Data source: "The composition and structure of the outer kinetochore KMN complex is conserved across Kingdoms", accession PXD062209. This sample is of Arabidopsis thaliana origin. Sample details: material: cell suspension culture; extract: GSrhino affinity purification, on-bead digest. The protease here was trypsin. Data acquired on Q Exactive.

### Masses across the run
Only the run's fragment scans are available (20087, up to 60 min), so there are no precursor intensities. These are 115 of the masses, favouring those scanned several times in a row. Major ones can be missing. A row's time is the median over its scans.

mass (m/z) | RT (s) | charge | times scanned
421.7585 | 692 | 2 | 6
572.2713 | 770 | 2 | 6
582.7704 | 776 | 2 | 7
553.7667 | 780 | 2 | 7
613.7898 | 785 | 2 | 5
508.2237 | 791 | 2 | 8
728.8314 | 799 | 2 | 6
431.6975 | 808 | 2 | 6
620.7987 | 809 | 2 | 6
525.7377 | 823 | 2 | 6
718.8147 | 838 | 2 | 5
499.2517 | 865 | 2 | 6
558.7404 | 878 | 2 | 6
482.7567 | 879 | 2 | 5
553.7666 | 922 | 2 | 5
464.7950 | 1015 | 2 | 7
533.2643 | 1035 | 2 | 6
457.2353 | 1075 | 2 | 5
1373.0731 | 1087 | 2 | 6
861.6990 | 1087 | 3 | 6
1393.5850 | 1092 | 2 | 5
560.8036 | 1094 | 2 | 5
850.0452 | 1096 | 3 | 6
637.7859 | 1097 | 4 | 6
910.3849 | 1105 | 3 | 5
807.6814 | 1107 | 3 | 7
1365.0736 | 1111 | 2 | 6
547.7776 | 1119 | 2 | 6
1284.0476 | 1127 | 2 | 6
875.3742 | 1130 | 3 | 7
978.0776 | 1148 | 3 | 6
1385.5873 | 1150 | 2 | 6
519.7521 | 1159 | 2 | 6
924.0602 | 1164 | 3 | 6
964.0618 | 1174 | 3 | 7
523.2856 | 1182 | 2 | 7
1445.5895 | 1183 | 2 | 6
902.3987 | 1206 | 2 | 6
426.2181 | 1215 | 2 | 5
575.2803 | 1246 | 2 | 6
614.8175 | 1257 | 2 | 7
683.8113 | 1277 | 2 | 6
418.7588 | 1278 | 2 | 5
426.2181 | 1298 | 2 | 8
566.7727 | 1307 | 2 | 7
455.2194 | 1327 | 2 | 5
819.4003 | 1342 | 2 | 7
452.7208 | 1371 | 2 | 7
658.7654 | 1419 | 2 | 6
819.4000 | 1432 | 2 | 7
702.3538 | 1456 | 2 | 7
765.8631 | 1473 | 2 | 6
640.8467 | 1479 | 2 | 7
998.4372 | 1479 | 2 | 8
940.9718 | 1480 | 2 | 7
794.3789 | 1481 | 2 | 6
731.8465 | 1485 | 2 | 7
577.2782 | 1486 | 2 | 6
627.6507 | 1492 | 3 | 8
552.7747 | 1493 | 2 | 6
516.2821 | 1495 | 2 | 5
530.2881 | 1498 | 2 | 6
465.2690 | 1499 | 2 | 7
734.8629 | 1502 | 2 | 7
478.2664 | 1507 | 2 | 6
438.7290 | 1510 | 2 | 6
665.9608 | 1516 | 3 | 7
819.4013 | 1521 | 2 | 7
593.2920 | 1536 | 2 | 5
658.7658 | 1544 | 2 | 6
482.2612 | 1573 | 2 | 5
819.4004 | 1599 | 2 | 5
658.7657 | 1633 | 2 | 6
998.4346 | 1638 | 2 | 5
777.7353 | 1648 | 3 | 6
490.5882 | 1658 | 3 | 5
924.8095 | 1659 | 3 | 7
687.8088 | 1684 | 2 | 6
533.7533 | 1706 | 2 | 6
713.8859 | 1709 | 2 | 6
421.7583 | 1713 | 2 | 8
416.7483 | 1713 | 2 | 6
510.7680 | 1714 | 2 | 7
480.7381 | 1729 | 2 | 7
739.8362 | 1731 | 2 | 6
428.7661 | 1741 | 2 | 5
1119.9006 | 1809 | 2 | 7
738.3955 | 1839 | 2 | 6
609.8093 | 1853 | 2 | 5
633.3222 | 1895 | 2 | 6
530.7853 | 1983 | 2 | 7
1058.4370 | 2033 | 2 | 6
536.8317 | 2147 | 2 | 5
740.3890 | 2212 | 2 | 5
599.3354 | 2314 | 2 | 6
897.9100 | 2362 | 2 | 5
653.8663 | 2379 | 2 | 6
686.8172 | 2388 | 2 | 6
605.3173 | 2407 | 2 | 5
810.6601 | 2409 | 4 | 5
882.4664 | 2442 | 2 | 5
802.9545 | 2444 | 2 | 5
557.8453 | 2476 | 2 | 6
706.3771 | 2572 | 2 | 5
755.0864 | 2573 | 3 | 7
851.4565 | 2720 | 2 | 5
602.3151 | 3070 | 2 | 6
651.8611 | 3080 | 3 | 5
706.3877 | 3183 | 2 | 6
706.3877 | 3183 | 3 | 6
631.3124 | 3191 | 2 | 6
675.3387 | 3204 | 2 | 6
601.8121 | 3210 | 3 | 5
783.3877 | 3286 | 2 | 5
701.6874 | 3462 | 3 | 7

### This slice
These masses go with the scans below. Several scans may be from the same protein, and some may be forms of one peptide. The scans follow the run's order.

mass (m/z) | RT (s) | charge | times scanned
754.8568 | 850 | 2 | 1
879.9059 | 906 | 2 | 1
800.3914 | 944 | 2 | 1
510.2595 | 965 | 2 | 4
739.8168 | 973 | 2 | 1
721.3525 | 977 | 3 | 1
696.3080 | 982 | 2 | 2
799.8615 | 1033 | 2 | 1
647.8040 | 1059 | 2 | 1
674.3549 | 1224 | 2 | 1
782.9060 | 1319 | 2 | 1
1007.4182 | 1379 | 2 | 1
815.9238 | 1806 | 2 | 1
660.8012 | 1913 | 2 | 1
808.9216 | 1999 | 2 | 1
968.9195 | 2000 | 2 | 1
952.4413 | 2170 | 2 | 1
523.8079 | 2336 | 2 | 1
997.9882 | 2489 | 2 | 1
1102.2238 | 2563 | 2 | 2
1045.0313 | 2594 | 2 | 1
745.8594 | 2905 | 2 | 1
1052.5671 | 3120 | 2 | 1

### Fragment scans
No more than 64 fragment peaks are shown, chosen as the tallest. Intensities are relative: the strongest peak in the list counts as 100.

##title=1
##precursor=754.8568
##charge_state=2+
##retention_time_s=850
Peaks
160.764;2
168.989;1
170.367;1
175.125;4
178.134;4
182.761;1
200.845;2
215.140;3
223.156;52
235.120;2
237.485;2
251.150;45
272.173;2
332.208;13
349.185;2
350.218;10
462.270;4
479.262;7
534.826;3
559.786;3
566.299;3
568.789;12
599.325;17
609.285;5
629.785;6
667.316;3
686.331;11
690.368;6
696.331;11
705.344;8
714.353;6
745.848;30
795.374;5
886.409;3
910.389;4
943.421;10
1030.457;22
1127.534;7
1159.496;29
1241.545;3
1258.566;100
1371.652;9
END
Assignment: HIVESGGDDHISSR
Match probability: 0.99
From: NADPH:adrenodoxin oxidoreductase, mitochondrial (AT9943_LOCUS17308, A0A7G2F2M8)
Peak annotations:
1258.57,y12
223.16,a2
251.15,b2
745.85,prec-H2O²⁺
1159.50,y11
1030.46,y10
599.33,y5
332.21,b3-H2O
686.33,y13²⁺
696.33,y6-H2O
943.42,y9
350.22,b3
1371.65,y13
479.26,b4
714.35,y6
629.79,y12²⁺
795.37,b8
910.39,b9
462.27,y4
1241.55,y12-NH3
886.41,y8
566.30,b5
349.19,y3

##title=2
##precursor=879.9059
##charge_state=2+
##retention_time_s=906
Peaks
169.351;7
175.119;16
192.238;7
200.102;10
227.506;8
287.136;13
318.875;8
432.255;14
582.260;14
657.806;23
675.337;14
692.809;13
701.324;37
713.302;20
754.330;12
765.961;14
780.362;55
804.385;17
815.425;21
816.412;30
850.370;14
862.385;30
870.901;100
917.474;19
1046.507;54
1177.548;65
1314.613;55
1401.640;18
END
Assignment: AQSASHMELENEKER
Match probability: 0.99
From: Eukaryotic translation initiation factor 3 subunit A (TIF3A1, Q9LD55)
Peak annotations:
870.90,prec-H2O²⁺
1177.55,y9
780.36,y13²⁺
1314.61,y10
1046.51,y8
701.32,y11²⁺
657.81,y10²⁺
713.30,b7
917.47,y7
1401.64,y11
804.39,y6
175.12,y1
432.26,y3
675.34,y5
582.26,b6
692.81,y11-NH3²⁺
287.14,b3
200.10,b2

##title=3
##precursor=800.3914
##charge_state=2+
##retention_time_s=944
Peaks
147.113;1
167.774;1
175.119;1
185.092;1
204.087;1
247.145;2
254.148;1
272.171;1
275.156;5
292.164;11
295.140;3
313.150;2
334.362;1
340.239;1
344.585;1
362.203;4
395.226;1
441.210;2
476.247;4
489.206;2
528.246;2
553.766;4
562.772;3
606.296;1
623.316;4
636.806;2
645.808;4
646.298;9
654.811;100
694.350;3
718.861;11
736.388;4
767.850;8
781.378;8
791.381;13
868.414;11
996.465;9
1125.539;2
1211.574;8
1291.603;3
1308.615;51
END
Assignment: YKPSQQSSAFNSGAK
Match probability: 0.99
From: SNW/SKI-interacting protein (SKIP, O80653)
Peak annotations:
654.81,y13²⁺
1308.62,y13
791.38,prec-H2O²⁺
292.16,b2
718.86,y14²⁺
868.41,y9
996.47,y10
646.30,y13-NH3²⁺
781.38,y8
1211.57,y12
645.81,y13-H2O²⁺
362.20,y4
623.32,y6
553.77,b10-H2O²⁺
476.25,b4
694.35,y7
1291.60,y13-NH3
295.14,internal-PSQ-H2O
562.77,b10²⁺
441.21,internal-PSQQ
313.15,internal-PSQ
185.09,internal-PS
606.30,y12²⁺
147.11,y1

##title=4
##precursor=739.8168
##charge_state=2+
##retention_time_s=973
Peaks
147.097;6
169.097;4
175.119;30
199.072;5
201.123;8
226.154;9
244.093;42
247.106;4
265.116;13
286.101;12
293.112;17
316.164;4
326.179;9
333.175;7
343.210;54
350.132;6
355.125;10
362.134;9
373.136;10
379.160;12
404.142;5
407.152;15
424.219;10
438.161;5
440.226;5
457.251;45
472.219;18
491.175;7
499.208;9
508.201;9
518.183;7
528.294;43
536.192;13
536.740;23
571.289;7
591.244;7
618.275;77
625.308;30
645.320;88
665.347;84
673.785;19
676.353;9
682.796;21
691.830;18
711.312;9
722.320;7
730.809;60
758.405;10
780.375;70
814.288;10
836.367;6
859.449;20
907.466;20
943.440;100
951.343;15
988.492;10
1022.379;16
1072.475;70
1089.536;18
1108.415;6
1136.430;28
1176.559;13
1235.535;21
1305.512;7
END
Assignment: GGEYEYDHANPAR
Match probability: 0.99
From: NADPH:adrenodoxin oxidoreductase, mitochondrial (AT9943_LOCUS17308, A0A7G2F2M8)
Peak annotations:
943.44,y8
665.35,y6
618.28,y10²⁺
1072.48,y9
780.38,y7
730.81,prec-H2O²⁺
343.21,y3
457.25,y4
528.29,y5
244.09,b3
175.12,y1
1136.43,b10
536.74,y9²⁺
1235.54,y10
682.80,y11²⁺
673.79,y11-H2O²⁺
472.22,y8²⁺
293.11,internal-EY
1022.38,b9
951.34,b8
407.15,b4
536.19,b5
265.12,internal-EY-CO
379.16,a4
814.29,b7
508.20,a5
711.31,y12²⁺
326.18,y3-NH3
333.18,y6²⁺
518.18,b5-H2O
350.13,internal-GEY
440.23,y4-NH3
169.10,internal-PA

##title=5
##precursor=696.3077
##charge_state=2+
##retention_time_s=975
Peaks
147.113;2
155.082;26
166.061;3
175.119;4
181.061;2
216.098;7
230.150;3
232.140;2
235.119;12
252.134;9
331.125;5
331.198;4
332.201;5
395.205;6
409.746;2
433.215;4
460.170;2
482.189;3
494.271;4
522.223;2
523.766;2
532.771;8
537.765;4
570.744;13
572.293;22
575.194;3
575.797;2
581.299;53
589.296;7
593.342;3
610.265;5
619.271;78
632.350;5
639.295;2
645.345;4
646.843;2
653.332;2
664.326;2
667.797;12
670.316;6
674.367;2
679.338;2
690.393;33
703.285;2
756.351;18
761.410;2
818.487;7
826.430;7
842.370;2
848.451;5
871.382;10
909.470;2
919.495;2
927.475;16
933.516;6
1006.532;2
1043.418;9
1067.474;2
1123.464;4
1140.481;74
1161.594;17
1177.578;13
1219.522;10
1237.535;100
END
Assignment: GPPPGDDHWGSNR
Match probability: 0.99
From: Eukaryotic translation initiation factor 3 subunit A (TIF3A1, Q9LD55)
Peak annotations:
1237.54,y11
619.27,y11²⁺
1140.48,y10
155.08,b2
756.35,y6
570.74,y10²⁺
667.80,y12²⁺
1219.52,y11-H2O
871.38,y7
252.13,b3
610.27,y11-H2O²⁺
175.12,y1
433.22,y4
1123.46,y10-NH3
482.19,internal-PPGDD
522.22,y9²⁺
Likely interfering peptide: SQDEDKPVVYGR (2+, m/z 696.84): b2 216.10, y2 232.14, b3 331.13, y3 395.21, b4 460.17, y4 494.27, b5 575.19, y5 593.34, y6 690.39, b6 703.29, y7 818.49, y8 933.52, y10 1177.58

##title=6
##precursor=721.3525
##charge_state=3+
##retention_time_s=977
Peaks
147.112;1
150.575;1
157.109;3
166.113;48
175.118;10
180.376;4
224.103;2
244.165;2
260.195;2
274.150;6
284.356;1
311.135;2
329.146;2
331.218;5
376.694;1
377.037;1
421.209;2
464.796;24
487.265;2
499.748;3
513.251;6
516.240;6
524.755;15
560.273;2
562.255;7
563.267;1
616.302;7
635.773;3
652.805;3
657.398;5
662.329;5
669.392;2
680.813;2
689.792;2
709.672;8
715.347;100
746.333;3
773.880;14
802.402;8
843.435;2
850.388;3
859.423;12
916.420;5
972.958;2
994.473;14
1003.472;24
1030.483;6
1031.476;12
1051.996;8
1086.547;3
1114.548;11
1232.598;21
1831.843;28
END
Assignment: RQTTEVSGPSAPTSSETDRR
Match probability: 0.99
From: Eukaryotic translation initiation factor 3 subunit A (TIF3A1, Q9LD55)
Peak annotations:
715.35,prec-H2O³⁺
166.11,y2²⁺
1831.84,b18
1003.47,y19²⁺
524.76,y9²⁺
773.88,y15²⁺
994.47,b19²⁺
1031.48,y9-NH3
859.42,b8
1114.55,b11
175.12,y1
802.40,b7
616.30,b5
1030.48,y9-H2O
274.15,y4²⁺
513.25,b10-H2O²⁺
516.24,y9-NH3²⁺
916.42,b18²⁺
331.22,y2
1086.55,a11
850.39,y7
157.11,y1-H2O
746.33,y6-NH3
421.21,b8-H2O²⁺
560.27,y10²⁺
680.81,y13²⁺
487.27,b4
329.15,internal-SGPS

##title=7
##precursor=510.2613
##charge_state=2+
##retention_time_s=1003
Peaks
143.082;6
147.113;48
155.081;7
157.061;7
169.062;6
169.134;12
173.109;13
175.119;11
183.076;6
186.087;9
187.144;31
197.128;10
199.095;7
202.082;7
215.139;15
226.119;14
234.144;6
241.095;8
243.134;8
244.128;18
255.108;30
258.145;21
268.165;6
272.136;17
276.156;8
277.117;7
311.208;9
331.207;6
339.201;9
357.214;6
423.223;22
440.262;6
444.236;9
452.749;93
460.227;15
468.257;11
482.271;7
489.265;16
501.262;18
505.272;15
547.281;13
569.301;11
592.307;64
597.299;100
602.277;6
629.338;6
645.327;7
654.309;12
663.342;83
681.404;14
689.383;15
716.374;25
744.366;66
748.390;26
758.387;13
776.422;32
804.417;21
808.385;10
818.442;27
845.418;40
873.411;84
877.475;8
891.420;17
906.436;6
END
Assignment: DRPVEFEK
Match probability: 0.99
From: SNW/SKI-interacting protein (SKIP, O80653)
Peak annotations:
597.30,b5
452.75,y7²⁺
873.41,b7
744.37,b6
147.11,y1
845.42,a7
255.11,b2-NH3
748.39,y6
716.37,a6
423.22,y3
258.15,y2-H2O
501.26,prec-H2O²⁺
272.14,b2
226.12,b4-NH3²⁺
169.13,internal-PV-CO
468.26,b4
569.30,a5
197.13,internal-PV
444.24,y7-NH3²⁺
276.16,y2
277.12,internal-EF
482.27,internal-RPVE
440.26,a4

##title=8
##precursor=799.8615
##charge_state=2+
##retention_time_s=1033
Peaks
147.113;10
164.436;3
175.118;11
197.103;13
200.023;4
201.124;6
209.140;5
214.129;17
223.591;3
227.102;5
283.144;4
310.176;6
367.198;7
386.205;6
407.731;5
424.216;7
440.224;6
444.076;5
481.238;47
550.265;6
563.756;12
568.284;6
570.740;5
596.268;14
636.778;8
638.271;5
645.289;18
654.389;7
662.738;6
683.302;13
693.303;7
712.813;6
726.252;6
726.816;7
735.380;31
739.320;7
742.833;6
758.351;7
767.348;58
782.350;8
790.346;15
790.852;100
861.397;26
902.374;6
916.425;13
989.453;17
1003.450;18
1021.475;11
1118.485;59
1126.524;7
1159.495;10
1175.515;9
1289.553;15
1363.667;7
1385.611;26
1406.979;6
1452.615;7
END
Assignment: GRPEAGSFNSN(+0.98)GGGYK
Match probability: 0.99
From: Zinc finger CCCH domain-containing protein 36 (At3g12130, Q9C7C3)
Peak annotations:
790.85,prec-H2O²⁺
1118.49,b11
481.24,y5
1385.61,y14
1003.45,b10
645.29,b14²⁺
214.13,b2
1289.55,b14
596.27,y6
683.30,y7
197.10,b2-NH3
916.43,b9
1159.50,y12
147.11,y1
1175.52,b12
367.20,y3
726.82,b15²⁺
424.22,y4
1452.62,b15
693.30,y14²⁺
310.18,y2
550.27,b6-H2O
568.28,b6
440.22,b4
227.10,internal-PE

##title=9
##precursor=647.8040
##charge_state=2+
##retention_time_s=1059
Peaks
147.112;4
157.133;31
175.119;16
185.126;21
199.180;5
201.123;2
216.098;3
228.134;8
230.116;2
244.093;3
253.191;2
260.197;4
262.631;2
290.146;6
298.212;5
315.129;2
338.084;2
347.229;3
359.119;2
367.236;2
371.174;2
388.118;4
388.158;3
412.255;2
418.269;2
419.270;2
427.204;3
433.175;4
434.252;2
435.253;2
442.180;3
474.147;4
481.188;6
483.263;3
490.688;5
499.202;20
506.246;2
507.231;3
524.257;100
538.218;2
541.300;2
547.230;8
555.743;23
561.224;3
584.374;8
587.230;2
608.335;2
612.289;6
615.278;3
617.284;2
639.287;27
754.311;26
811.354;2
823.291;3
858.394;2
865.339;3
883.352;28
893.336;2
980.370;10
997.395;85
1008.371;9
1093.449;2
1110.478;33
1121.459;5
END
Assignment: ALINEDDPHDR
Match probability: 0.99
From: AP-1 complex subunit gamma-1 (GAMMA-ADR, Q84K16)
Peak annotations:
524.26,y4
997.40,y8
1110.48,y9
157.13,a2
883.35,y7
639.29,y5
754.31,y6
555.74,y9²⁺
185.13,b2
499.20,y8²⁺
175.12,y1
980.37,y8-NH3
547.23,y9-NH3²⁺
228.13,internal-IN
290.15,y2
612.29,y10²⁺
298.21,b3
490.69,y8-NH3²⁺
433.18,y7-H2O²⁺
474.15,internal-NEDD
244.09,internal-NE
427.20,y3
507.23,y4-NH3
865.34,y7-H2O
442.18,y7²⁺
216.10,internal-NE-CO
359.12,internal-NED
412.26,b4
541.30,b5
1093.45,y9-NH3
506.25,y4-H2O

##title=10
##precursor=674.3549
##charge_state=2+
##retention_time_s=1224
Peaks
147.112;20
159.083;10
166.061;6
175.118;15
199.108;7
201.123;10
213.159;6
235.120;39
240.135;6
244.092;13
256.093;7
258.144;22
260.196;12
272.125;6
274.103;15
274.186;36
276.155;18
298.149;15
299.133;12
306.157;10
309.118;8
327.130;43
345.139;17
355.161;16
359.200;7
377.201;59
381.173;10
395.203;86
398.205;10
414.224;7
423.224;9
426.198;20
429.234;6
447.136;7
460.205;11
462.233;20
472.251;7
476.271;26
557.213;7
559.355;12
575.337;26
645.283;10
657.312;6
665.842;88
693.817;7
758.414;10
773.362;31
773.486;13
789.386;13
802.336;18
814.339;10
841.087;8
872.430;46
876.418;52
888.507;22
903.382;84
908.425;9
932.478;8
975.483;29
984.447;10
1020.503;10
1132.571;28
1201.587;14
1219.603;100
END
Assignment: KSEDDVVVVTEK
Match probability: 0.99
From: tRNA pseudouridine(55) synthase (F18O22_250, Q9LY83)
Peak annotations:
1219.60,y11
665.84,prec-NH3²⁺
377.20,y3
872.43,b8
773.36,b7
1132.57,y10
575.34,y5
476.27,y4
258.14,y2-H2O
888.51,y8
147.11,y1
276.16,y2
1201.59,b11
773.49,y7
460.21,b4
201.12,internal-VT
557.21,b5-H2O
199.11,b2-NH3
447.14,internal-SEDD
429.23,internal-VVTE

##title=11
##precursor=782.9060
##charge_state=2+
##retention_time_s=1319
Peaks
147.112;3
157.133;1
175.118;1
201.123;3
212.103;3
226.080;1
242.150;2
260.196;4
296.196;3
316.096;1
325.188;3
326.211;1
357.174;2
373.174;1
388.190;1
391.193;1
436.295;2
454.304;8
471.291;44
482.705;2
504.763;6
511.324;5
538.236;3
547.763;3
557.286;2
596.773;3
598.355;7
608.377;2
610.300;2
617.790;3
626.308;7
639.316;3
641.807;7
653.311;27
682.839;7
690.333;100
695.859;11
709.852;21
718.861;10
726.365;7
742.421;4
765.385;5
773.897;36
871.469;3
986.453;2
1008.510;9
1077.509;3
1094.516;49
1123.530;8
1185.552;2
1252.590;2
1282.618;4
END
Assignment: LSIQDHERDPNLK
Match probability: 0.99
From: Zinc finger CCCH domain-containing protein 36 (At3g12130, Q9C7C3)
Peak annotations:
1094.52,b9
471.29,y4
773.90,prec-H2O²⁺
653.31,b11²⁺
709.85,b12²⁺
1008.51,y8
1123.53,y9
726.37,y12²⁺
682.84,y11²⁺
626.31,y10²⁺
504.76,y8²⁺
260.20,y2
742.42,y6
547.76,b9²⁺
617.79,y10-NH3²⁺
325.19,internal-PNL
538.24,internal-DHER
212.10,internal-PN
871.47,y7
147.11,y1
296.20,b3-H2O
201.12,b2
557.29,b5
242.15,internal-IQ
357.17,internal-IQD

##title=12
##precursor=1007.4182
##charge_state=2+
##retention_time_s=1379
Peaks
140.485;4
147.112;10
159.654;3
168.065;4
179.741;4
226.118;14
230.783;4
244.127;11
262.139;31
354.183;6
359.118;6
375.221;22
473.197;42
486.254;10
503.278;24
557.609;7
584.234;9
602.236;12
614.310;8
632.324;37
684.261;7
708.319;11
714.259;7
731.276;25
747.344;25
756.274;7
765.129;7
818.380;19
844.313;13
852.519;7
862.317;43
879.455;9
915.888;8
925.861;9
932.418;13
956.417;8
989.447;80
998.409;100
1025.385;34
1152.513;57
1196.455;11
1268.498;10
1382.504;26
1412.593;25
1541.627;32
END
Assignment: KDNDEEMYGNADEQLDK
Match probability: 0.99
From: SNW/SKI-interacting protein (SKIP, O80653)
Peak annotations:
998.41,prec-H2O²⁺
989.45,y9
1152.51,y10
862.32,b7
473.20,b4
632.32,y5
1025.39,b8
1541.63,y13
262.14,y2
1382.50,b12
747.34,y6
1412.59,y12
731.28,b6
503.28,y4
375.22,y3
818.38,y7
226.12,b2-H2O
844.31,b7-H2O
932.42,y8
602.24,b5
1196.46,b10
244.13,b2
147.11,y1
486.25,y4-NH3
925.86,b16-NH3²⁺
584.23,b5-H2O
614.31,y5-H2O
756.27,b13²⁺
714.26,b6-NH3
359.12,internal-NDE

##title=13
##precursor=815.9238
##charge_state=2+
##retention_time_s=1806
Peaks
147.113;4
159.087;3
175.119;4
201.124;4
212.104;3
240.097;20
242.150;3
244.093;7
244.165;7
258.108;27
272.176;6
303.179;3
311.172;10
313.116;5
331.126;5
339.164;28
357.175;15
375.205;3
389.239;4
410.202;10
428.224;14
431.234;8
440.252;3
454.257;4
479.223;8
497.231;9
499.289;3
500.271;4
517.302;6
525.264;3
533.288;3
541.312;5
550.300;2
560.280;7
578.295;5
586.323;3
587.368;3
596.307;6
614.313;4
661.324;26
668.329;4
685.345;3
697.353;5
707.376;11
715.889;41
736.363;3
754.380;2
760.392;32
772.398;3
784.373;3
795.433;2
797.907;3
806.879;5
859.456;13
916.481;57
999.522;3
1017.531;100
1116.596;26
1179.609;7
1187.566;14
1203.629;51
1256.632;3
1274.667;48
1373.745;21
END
Assignment: EQVASVTGVVTEQQR
Match probability: 0.99
From: Ubiquitin-like domain-containing protein (C24_LOCUS23158, A0A5S9Y728)
Peak annotations:
1017.53,y9
916.48,y8
1203.63,y11
1274.67,y12
760.39,y6
339.16,b3-H2O
258.11,b2
661.32,y5
1116.60,y10
1373.75,y13
240.10,b2-H2O
357.18,b3
859.46,y7
410.20,b4-H2O
497.23,b5-H2O
431.23,y3
560.28,y4
596.31,b6-H2O
697.35,b7-H2O
175.12,y1
614.31,b6
201.12,internal-VT
303.18,y2
999.52,y9-H2O

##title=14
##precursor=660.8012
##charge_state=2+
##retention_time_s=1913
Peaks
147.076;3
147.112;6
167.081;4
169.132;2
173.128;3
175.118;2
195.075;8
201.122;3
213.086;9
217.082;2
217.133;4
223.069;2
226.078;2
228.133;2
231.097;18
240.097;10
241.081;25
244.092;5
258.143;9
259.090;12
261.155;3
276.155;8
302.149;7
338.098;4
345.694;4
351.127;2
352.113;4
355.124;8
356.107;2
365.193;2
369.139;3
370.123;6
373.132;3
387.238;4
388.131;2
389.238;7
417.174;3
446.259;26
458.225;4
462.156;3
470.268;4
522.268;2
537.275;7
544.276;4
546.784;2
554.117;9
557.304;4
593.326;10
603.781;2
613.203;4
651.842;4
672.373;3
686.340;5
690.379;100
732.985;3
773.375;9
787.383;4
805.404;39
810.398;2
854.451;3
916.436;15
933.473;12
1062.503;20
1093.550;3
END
Assignment: EEEQDPFGLEK
Match probability: 0.99
From: SNW/SKI-interacting protein (SKIP, O80653)
Peak annotations:
690.38,y6
805.40,y7
446.26,y4
241.08,b2-H2O
1062.50,y9
231.10,a2
916.44,y8-NH3
933.47,y8
259.09,b2
593.33,y5
213.09,internal-DP
258.14,y2-H2O
355.12,internal-EQD-H2O
276.16,y2
389.24,y3
302.15,internal-PFG
147.11,y1
370.12,b3-H2O
244.09,internal-QD
544.28,internal-PFGLE
458.23,y8-H2O²⁺
613.20,b5-H2O
345.69,y6²⁺
373.13,internal-EQD
672.37,y6-H2O
417.17,internal-DPFG
388.13,b3

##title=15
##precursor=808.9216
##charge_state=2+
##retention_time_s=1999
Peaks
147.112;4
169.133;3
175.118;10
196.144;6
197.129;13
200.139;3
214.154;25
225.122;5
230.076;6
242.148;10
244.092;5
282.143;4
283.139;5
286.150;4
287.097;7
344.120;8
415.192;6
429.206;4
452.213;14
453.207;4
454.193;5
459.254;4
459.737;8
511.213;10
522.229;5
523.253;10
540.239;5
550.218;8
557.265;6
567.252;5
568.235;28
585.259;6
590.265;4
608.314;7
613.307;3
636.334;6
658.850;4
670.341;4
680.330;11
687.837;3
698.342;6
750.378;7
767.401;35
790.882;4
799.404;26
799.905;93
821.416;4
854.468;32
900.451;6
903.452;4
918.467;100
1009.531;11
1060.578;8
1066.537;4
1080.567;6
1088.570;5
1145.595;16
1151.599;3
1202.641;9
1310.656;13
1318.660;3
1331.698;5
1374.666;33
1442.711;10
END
Assignment: REEAAPLIEAAYQR
Match probability: 0.99
From: Eukaryotic translation initiation factor 3 subunit A (TIF3A1, Q9LD55)
Peak annotations:
799.91,prec-H2O²⁺
767.40,b7
1009.53,b9
1442.71,b13
175.12,y1
1202.64,y11
1060.58,y9
608.31,y5
750.38,b7-NH3
1080.57,b10
557.27,b5
415.19,b3
1331.70,y12
540.24,b5-NH3
286.15,b2
1151.60,b11

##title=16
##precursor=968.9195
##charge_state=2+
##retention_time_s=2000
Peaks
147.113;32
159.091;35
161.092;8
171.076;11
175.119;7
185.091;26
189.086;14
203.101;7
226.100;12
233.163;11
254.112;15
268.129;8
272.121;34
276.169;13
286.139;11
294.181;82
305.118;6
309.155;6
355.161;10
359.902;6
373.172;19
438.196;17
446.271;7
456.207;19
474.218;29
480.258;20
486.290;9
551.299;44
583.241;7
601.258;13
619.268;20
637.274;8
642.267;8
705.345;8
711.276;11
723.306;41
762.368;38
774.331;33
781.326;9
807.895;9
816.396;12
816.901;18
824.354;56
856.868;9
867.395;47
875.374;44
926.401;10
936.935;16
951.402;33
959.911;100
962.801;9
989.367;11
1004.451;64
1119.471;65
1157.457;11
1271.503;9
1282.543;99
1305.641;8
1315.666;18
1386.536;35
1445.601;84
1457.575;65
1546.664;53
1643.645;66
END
Assignment: STTTTYYDHSNDAWFK
Match probability: 0.99
From: SNW/SKI-interacting protein (SKIP, O80653)
Peak annotations:
959.91,prec-H2O²⁺
1282.54,y10
1445.60,y11
294.18,y2
1643.65,b14
1119.47,y9
1457.58,b13
1004.45,y8
824.35,y13²⁺
1546.66,y12
867.40,y7
551.30,y4
723.31,y11²⁺
762.37,y6-H2O
159.09,imm(W)
1386.54,b12
272.12,b3-H2O
147.11,y1
474.22,b5-H2O
185.09,internal-TT-H2O
480.26,y3
373.17,b4-H2O
189.09,b2
276.17,y2-H2O
171.08,b2-H2O
1157.46,b10
1271.50,b11
637.27,b6-H2O
161.09,a2
203.10,internal-TT

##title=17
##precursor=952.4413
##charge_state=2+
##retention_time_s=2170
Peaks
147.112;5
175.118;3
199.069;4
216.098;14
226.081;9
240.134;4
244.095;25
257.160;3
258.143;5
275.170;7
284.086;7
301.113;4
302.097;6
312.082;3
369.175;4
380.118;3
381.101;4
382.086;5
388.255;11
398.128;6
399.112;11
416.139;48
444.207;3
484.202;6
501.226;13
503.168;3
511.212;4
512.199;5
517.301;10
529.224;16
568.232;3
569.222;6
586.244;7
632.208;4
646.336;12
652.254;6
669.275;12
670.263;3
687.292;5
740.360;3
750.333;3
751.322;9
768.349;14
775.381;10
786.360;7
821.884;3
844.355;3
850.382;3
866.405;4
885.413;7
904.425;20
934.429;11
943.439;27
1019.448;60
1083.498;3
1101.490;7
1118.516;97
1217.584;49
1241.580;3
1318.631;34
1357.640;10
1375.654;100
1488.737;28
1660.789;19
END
Assignment: NEGDLGTVVDEEEELQK
Match probability: 0.99
From: SNW/SKI-interacting protein (SKIP, O80653)
Peak annotations:
1375.65,y12
1118.52,y9
1019.45,y8
1217.58,y10
416.14,b4
1318.63,y11
1488.74,y13
943.44,prec-H2O²⁺
244.10,b2
904.43,y7
1660.79,y15
529.22,b5
768.35,b8-H2O
216.10,a2
501.23,y8-H2O²⁺
669.28,b7-H2O
646.34,y5
388.26,y3
399.11,b4-NH3
775.38,y6
517.30,y4
1357.64,y12-H2O
226.08,b2-H2O
275.17,y2
786.36,b8
284.09,b3-NH3
586.24,b6
1101.49,y9-NH3
569.22,b6-NH3
302.10,internal-EGD
398.13,b4-H2O
258.14,y2-NH3
512.20,b5-NH3
687.29,b7
147.11,y1
511.21,b5-H2O
301.11,b3
821.88,y15-H2O²⁺
257.16,y2-H2O
670.26,b7-NH3
568.23,b6-H2O

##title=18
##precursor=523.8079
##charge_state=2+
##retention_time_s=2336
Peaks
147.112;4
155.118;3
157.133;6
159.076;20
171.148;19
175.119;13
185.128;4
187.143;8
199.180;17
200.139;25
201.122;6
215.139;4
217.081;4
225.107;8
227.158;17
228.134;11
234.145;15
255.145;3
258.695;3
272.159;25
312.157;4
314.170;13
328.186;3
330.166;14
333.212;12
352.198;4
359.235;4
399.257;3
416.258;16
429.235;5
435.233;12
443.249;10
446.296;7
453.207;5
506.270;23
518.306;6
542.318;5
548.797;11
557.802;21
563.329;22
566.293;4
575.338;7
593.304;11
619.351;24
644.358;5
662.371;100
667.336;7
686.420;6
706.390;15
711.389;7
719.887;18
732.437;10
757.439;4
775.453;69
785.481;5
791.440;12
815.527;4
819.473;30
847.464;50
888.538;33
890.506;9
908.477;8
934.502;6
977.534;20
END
Assignment: SALLSELVSK
Match probability: 0.99
From: Eukaryotic translation initiation factor 3 subunit A (TIF3A1, Q9LD55)
Peak annotations:
662.37,y6
775.45,y7
888.54,y8
272.16,b3
159.08,b2
234.15,y2
330.17,internal-LSE
333.21,y3
443.25,internal-LLSE
446.30,y4
575.34,y5
429.24,internal-SELV
644.36,y6-H2O
312.16,internal-LSE-H2O
147.11,y1
757.44,y7-H2O

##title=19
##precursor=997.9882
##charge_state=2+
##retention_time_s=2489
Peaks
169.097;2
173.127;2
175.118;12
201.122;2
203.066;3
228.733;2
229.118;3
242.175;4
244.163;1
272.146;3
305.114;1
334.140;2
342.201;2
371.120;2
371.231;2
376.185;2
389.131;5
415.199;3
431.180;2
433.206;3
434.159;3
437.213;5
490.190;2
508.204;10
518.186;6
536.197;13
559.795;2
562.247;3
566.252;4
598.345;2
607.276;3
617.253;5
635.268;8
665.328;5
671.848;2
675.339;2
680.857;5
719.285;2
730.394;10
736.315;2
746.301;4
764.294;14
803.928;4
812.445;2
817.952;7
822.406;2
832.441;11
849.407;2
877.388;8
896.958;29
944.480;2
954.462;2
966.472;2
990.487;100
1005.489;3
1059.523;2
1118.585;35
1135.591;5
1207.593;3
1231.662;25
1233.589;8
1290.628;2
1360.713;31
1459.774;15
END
Assignment: SDEGFVELKPEVVEFDR
Match probability: 0.99
From: tRNA pseudouridine(55) synthase (F18O22_250, Q9LY83)
Peak annotations:
990.49,y8
1118.59,y9
1360.71,y11
896.96,y15²⁺
1231.66,y10
1459.77,y12
536.20,b5
175.12,y1
832.44,y14²⁺
508.20,a5
730.39,y12²⁺
635.27,b6
877.39,b8
518.19,b5-H2O
680.86,y11²⁺
437.21,y3
389.13,b4
617.25,b6-H2O
665.33,y5
566.25,y4
803.93,y13²⁺
746.30,b7-H2O
433.21,internal-EGFV
203.07,b2
229.12,internal-VE
1005.49,b9
671.85,y11-H2O²⁺
559.80,y9²⁺
201.12,internal-VE-CO
371.23,internal-ELK
954.46,y16²⁺
371.12,b4-H2O
376.19,internal-FVE
334.14,internal-EGF
342.20,internal-VEL

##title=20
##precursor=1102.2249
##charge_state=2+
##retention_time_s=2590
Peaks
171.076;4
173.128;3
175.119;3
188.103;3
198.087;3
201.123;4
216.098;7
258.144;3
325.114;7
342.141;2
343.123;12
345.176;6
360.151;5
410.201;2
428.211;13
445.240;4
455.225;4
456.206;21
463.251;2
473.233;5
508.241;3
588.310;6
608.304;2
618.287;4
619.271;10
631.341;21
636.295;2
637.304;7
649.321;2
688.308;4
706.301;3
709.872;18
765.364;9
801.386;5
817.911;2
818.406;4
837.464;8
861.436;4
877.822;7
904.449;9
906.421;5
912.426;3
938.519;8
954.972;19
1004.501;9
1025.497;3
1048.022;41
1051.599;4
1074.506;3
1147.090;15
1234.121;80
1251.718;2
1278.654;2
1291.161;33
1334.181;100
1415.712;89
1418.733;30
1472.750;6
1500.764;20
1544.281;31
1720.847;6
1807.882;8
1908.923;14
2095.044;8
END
Assignment: unassigned

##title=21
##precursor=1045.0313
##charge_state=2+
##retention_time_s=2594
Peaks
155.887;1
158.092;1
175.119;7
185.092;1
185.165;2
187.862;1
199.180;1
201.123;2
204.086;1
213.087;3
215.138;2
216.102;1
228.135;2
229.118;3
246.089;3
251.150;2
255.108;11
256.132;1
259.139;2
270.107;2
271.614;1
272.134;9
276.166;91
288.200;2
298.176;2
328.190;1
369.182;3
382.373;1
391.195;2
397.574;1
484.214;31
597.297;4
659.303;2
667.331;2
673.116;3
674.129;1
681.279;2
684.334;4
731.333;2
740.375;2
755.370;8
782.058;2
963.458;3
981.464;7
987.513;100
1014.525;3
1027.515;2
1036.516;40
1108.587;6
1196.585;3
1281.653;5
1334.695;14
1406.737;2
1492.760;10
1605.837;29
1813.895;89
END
Assignment: DRPDLSAPESLQLYLDTR
Match probability: 0.99
From: Eukaryotic translation initiation factor 3 subunit A (TIF3A1, Q9LD55)
Peak annotations:
987.51,y17²⁺
276.17,y2
1813.90,b16
1036.52,prec-NH3²⁺
484.21,b4
1605.84,y14
1334.70,y11
255.11,b2-NH3
1492.76,y13
272.13,b2
755.37,b7
175.12,y1
981.46,b9
1108.59,y9
597.30,b5
684.33,b6
963.46,b9-H2O
213.09,internal-PD
369.18,b3
229.12,internal-DL
259.14,y2-NH3
201.12,internal-LS
667.33,y5
391.20,y3
158.09,y1-NH3
185.09,internal-PD-CO

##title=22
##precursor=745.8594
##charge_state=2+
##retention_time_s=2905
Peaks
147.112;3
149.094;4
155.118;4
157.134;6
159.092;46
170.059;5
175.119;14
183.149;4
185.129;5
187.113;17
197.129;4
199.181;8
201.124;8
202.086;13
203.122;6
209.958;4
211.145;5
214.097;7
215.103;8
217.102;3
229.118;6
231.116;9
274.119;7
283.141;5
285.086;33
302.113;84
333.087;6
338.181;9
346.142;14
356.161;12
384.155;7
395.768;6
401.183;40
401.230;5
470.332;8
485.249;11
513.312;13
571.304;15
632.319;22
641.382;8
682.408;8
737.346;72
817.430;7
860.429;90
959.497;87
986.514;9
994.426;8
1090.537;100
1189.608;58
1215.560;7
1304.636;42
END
Assignment: WDVMVDLFFYR
Match probability: 0.99
From: Small ribosomal subunit protein uS2z (RPSaA, Q08682) (or a close relative)
Peak annotations:
1090.54,y8
860.43,y6
959.50,y7
302.11,b2
737.35,prec-NH3²⁺
1189.61,y9
159.09,imm(W)
1304.64,y10
401.18,b3
632.32,y4
175.12,y1
346.14,internal-DVM
485.25,y3
338.18,y2
231.12,internal-VM
201.12,internal-DL-CO
215.10,internal-DV
274.12,a2
203.12,internal-VM-CO
229.12,internal-DL

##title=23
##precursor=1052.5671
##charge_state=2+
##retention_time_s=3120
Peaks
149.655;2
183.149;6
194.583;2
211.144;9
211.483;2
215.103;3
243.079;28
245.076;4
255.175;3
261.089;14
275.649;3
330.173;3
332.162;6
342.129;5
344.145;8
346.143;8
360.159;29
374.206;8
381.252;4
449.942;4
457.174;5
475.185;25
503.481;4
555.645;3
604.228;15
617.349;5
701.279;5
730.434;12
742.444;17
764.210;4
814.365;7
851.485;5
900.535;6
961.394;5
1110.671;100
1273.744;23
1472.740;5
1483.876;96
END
Assignment: none found

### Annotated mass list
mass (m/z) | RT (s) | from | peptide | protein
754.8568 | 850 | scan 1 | HIVESGGDDHISSR | NADPH:adrenodoxin oxidoreductase, mitochondrial (A0A7G2F2M8)
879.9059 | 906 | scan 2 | AQSASHMELENEKER | TIF3A1
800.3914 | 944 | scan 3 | YKPSQQSSAFNSGAK | SKIP
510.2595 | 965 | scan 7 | DRPVEFEK | SKIP
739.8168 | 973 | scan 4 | GGEYEYDHANPAR | NADPH:adrenodoxin oxidoreductase, mitochondrial (A0A7G2F2M8)
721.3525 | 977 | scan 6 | RQTTEVSGPSAPTSSETDRR | TIF3A1
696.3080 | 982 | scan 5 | GPPPGDDHWGSNR | TIF3A1
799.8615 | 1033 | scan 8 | GRPEAGSFNSN(+0.98)GGGYK | At3g12130
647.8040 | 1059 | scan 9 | ALINEDDPHDR | GAMMA-ADR
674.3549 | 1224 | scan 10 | KSEDDVVVVTEK | tRNA pseudouridine(55) synthase (Q9LY83)
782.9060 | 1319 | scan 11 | LSIQDHERDPNLK | At3g12130
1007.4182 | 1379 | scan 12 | KDNDEEMYGNADEQLDK | SKIP
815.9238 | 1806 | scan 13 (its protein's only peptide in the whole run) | EQVASVTGVVTEQQR | Ubiquitin-like domain-containing protein (A0A5S9Y728) (rests on one peptide)
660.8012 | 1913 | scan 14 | EEEQDPFGLEK | SKIP
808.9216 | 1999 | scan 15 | REEAAPLIEAAYQR | TIF3A1
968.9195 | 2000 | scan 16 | STTTTYYDHSNDAWFK | SKIP
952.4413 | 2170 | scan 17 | NEGDLGTVVDEEEELQK | SKIP
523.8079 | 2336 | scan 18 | SALLSELVSK | TIF3A1
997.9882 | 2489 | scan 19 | SDEGFVELKPEVVEFDR | tRNA pseudouridine(55) synthase (Q9LY83)
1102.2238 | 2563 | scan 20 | unknown | -
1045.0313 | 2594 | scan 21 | DRPDLSAPESLQLYLDTR | TIF3A1
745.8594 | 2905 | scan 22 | WDVMVDLFFYR | RPSaA (or a close relative)
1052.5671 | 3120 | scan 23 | unknown | -

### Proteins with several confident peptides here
- Scans 1 and 4: 2 peptides of NADPH:adrenodoxin oxidoreductase, mitochondrial (AT9943_LOCUS17308, A0A7G2F2M8). These scans cover residues 490-502 and 592-605 of its 2089 residues.
- Scans 2, 5, 6, 15, 18 and 21: 6 peptides of Eukaryotic translation initiation factor 3 subunit A (TIF3A1, Q9LD55). These scans cover residues 217-234, 336-350, 375-384, 696-709, 902-921 and 925-937 of its 987 residues.
- Scans 3, 7, 12, 14, 16 and 17: 6 peptides of SNW/SKI-interacting protein (SKIP, O80653). These scans cover residues 12-27, 134-150, 191-205, 502-518 and 543-561 of its 613 residues.
- Scans 8 and 11: 2 peptides of Zinc finger CCCH domain-containing protein 36 (At3g12130, Q9C7C3). These scans cover residues 7-22 and 147-159 of its 248 residues.
- Scans 10 and 19: 2 peptides of tRNA pseudouridine(55) synthase (F18O22_250, Q9LY83). These scans cover residues 143-159 and 265-276 of its 540 residues.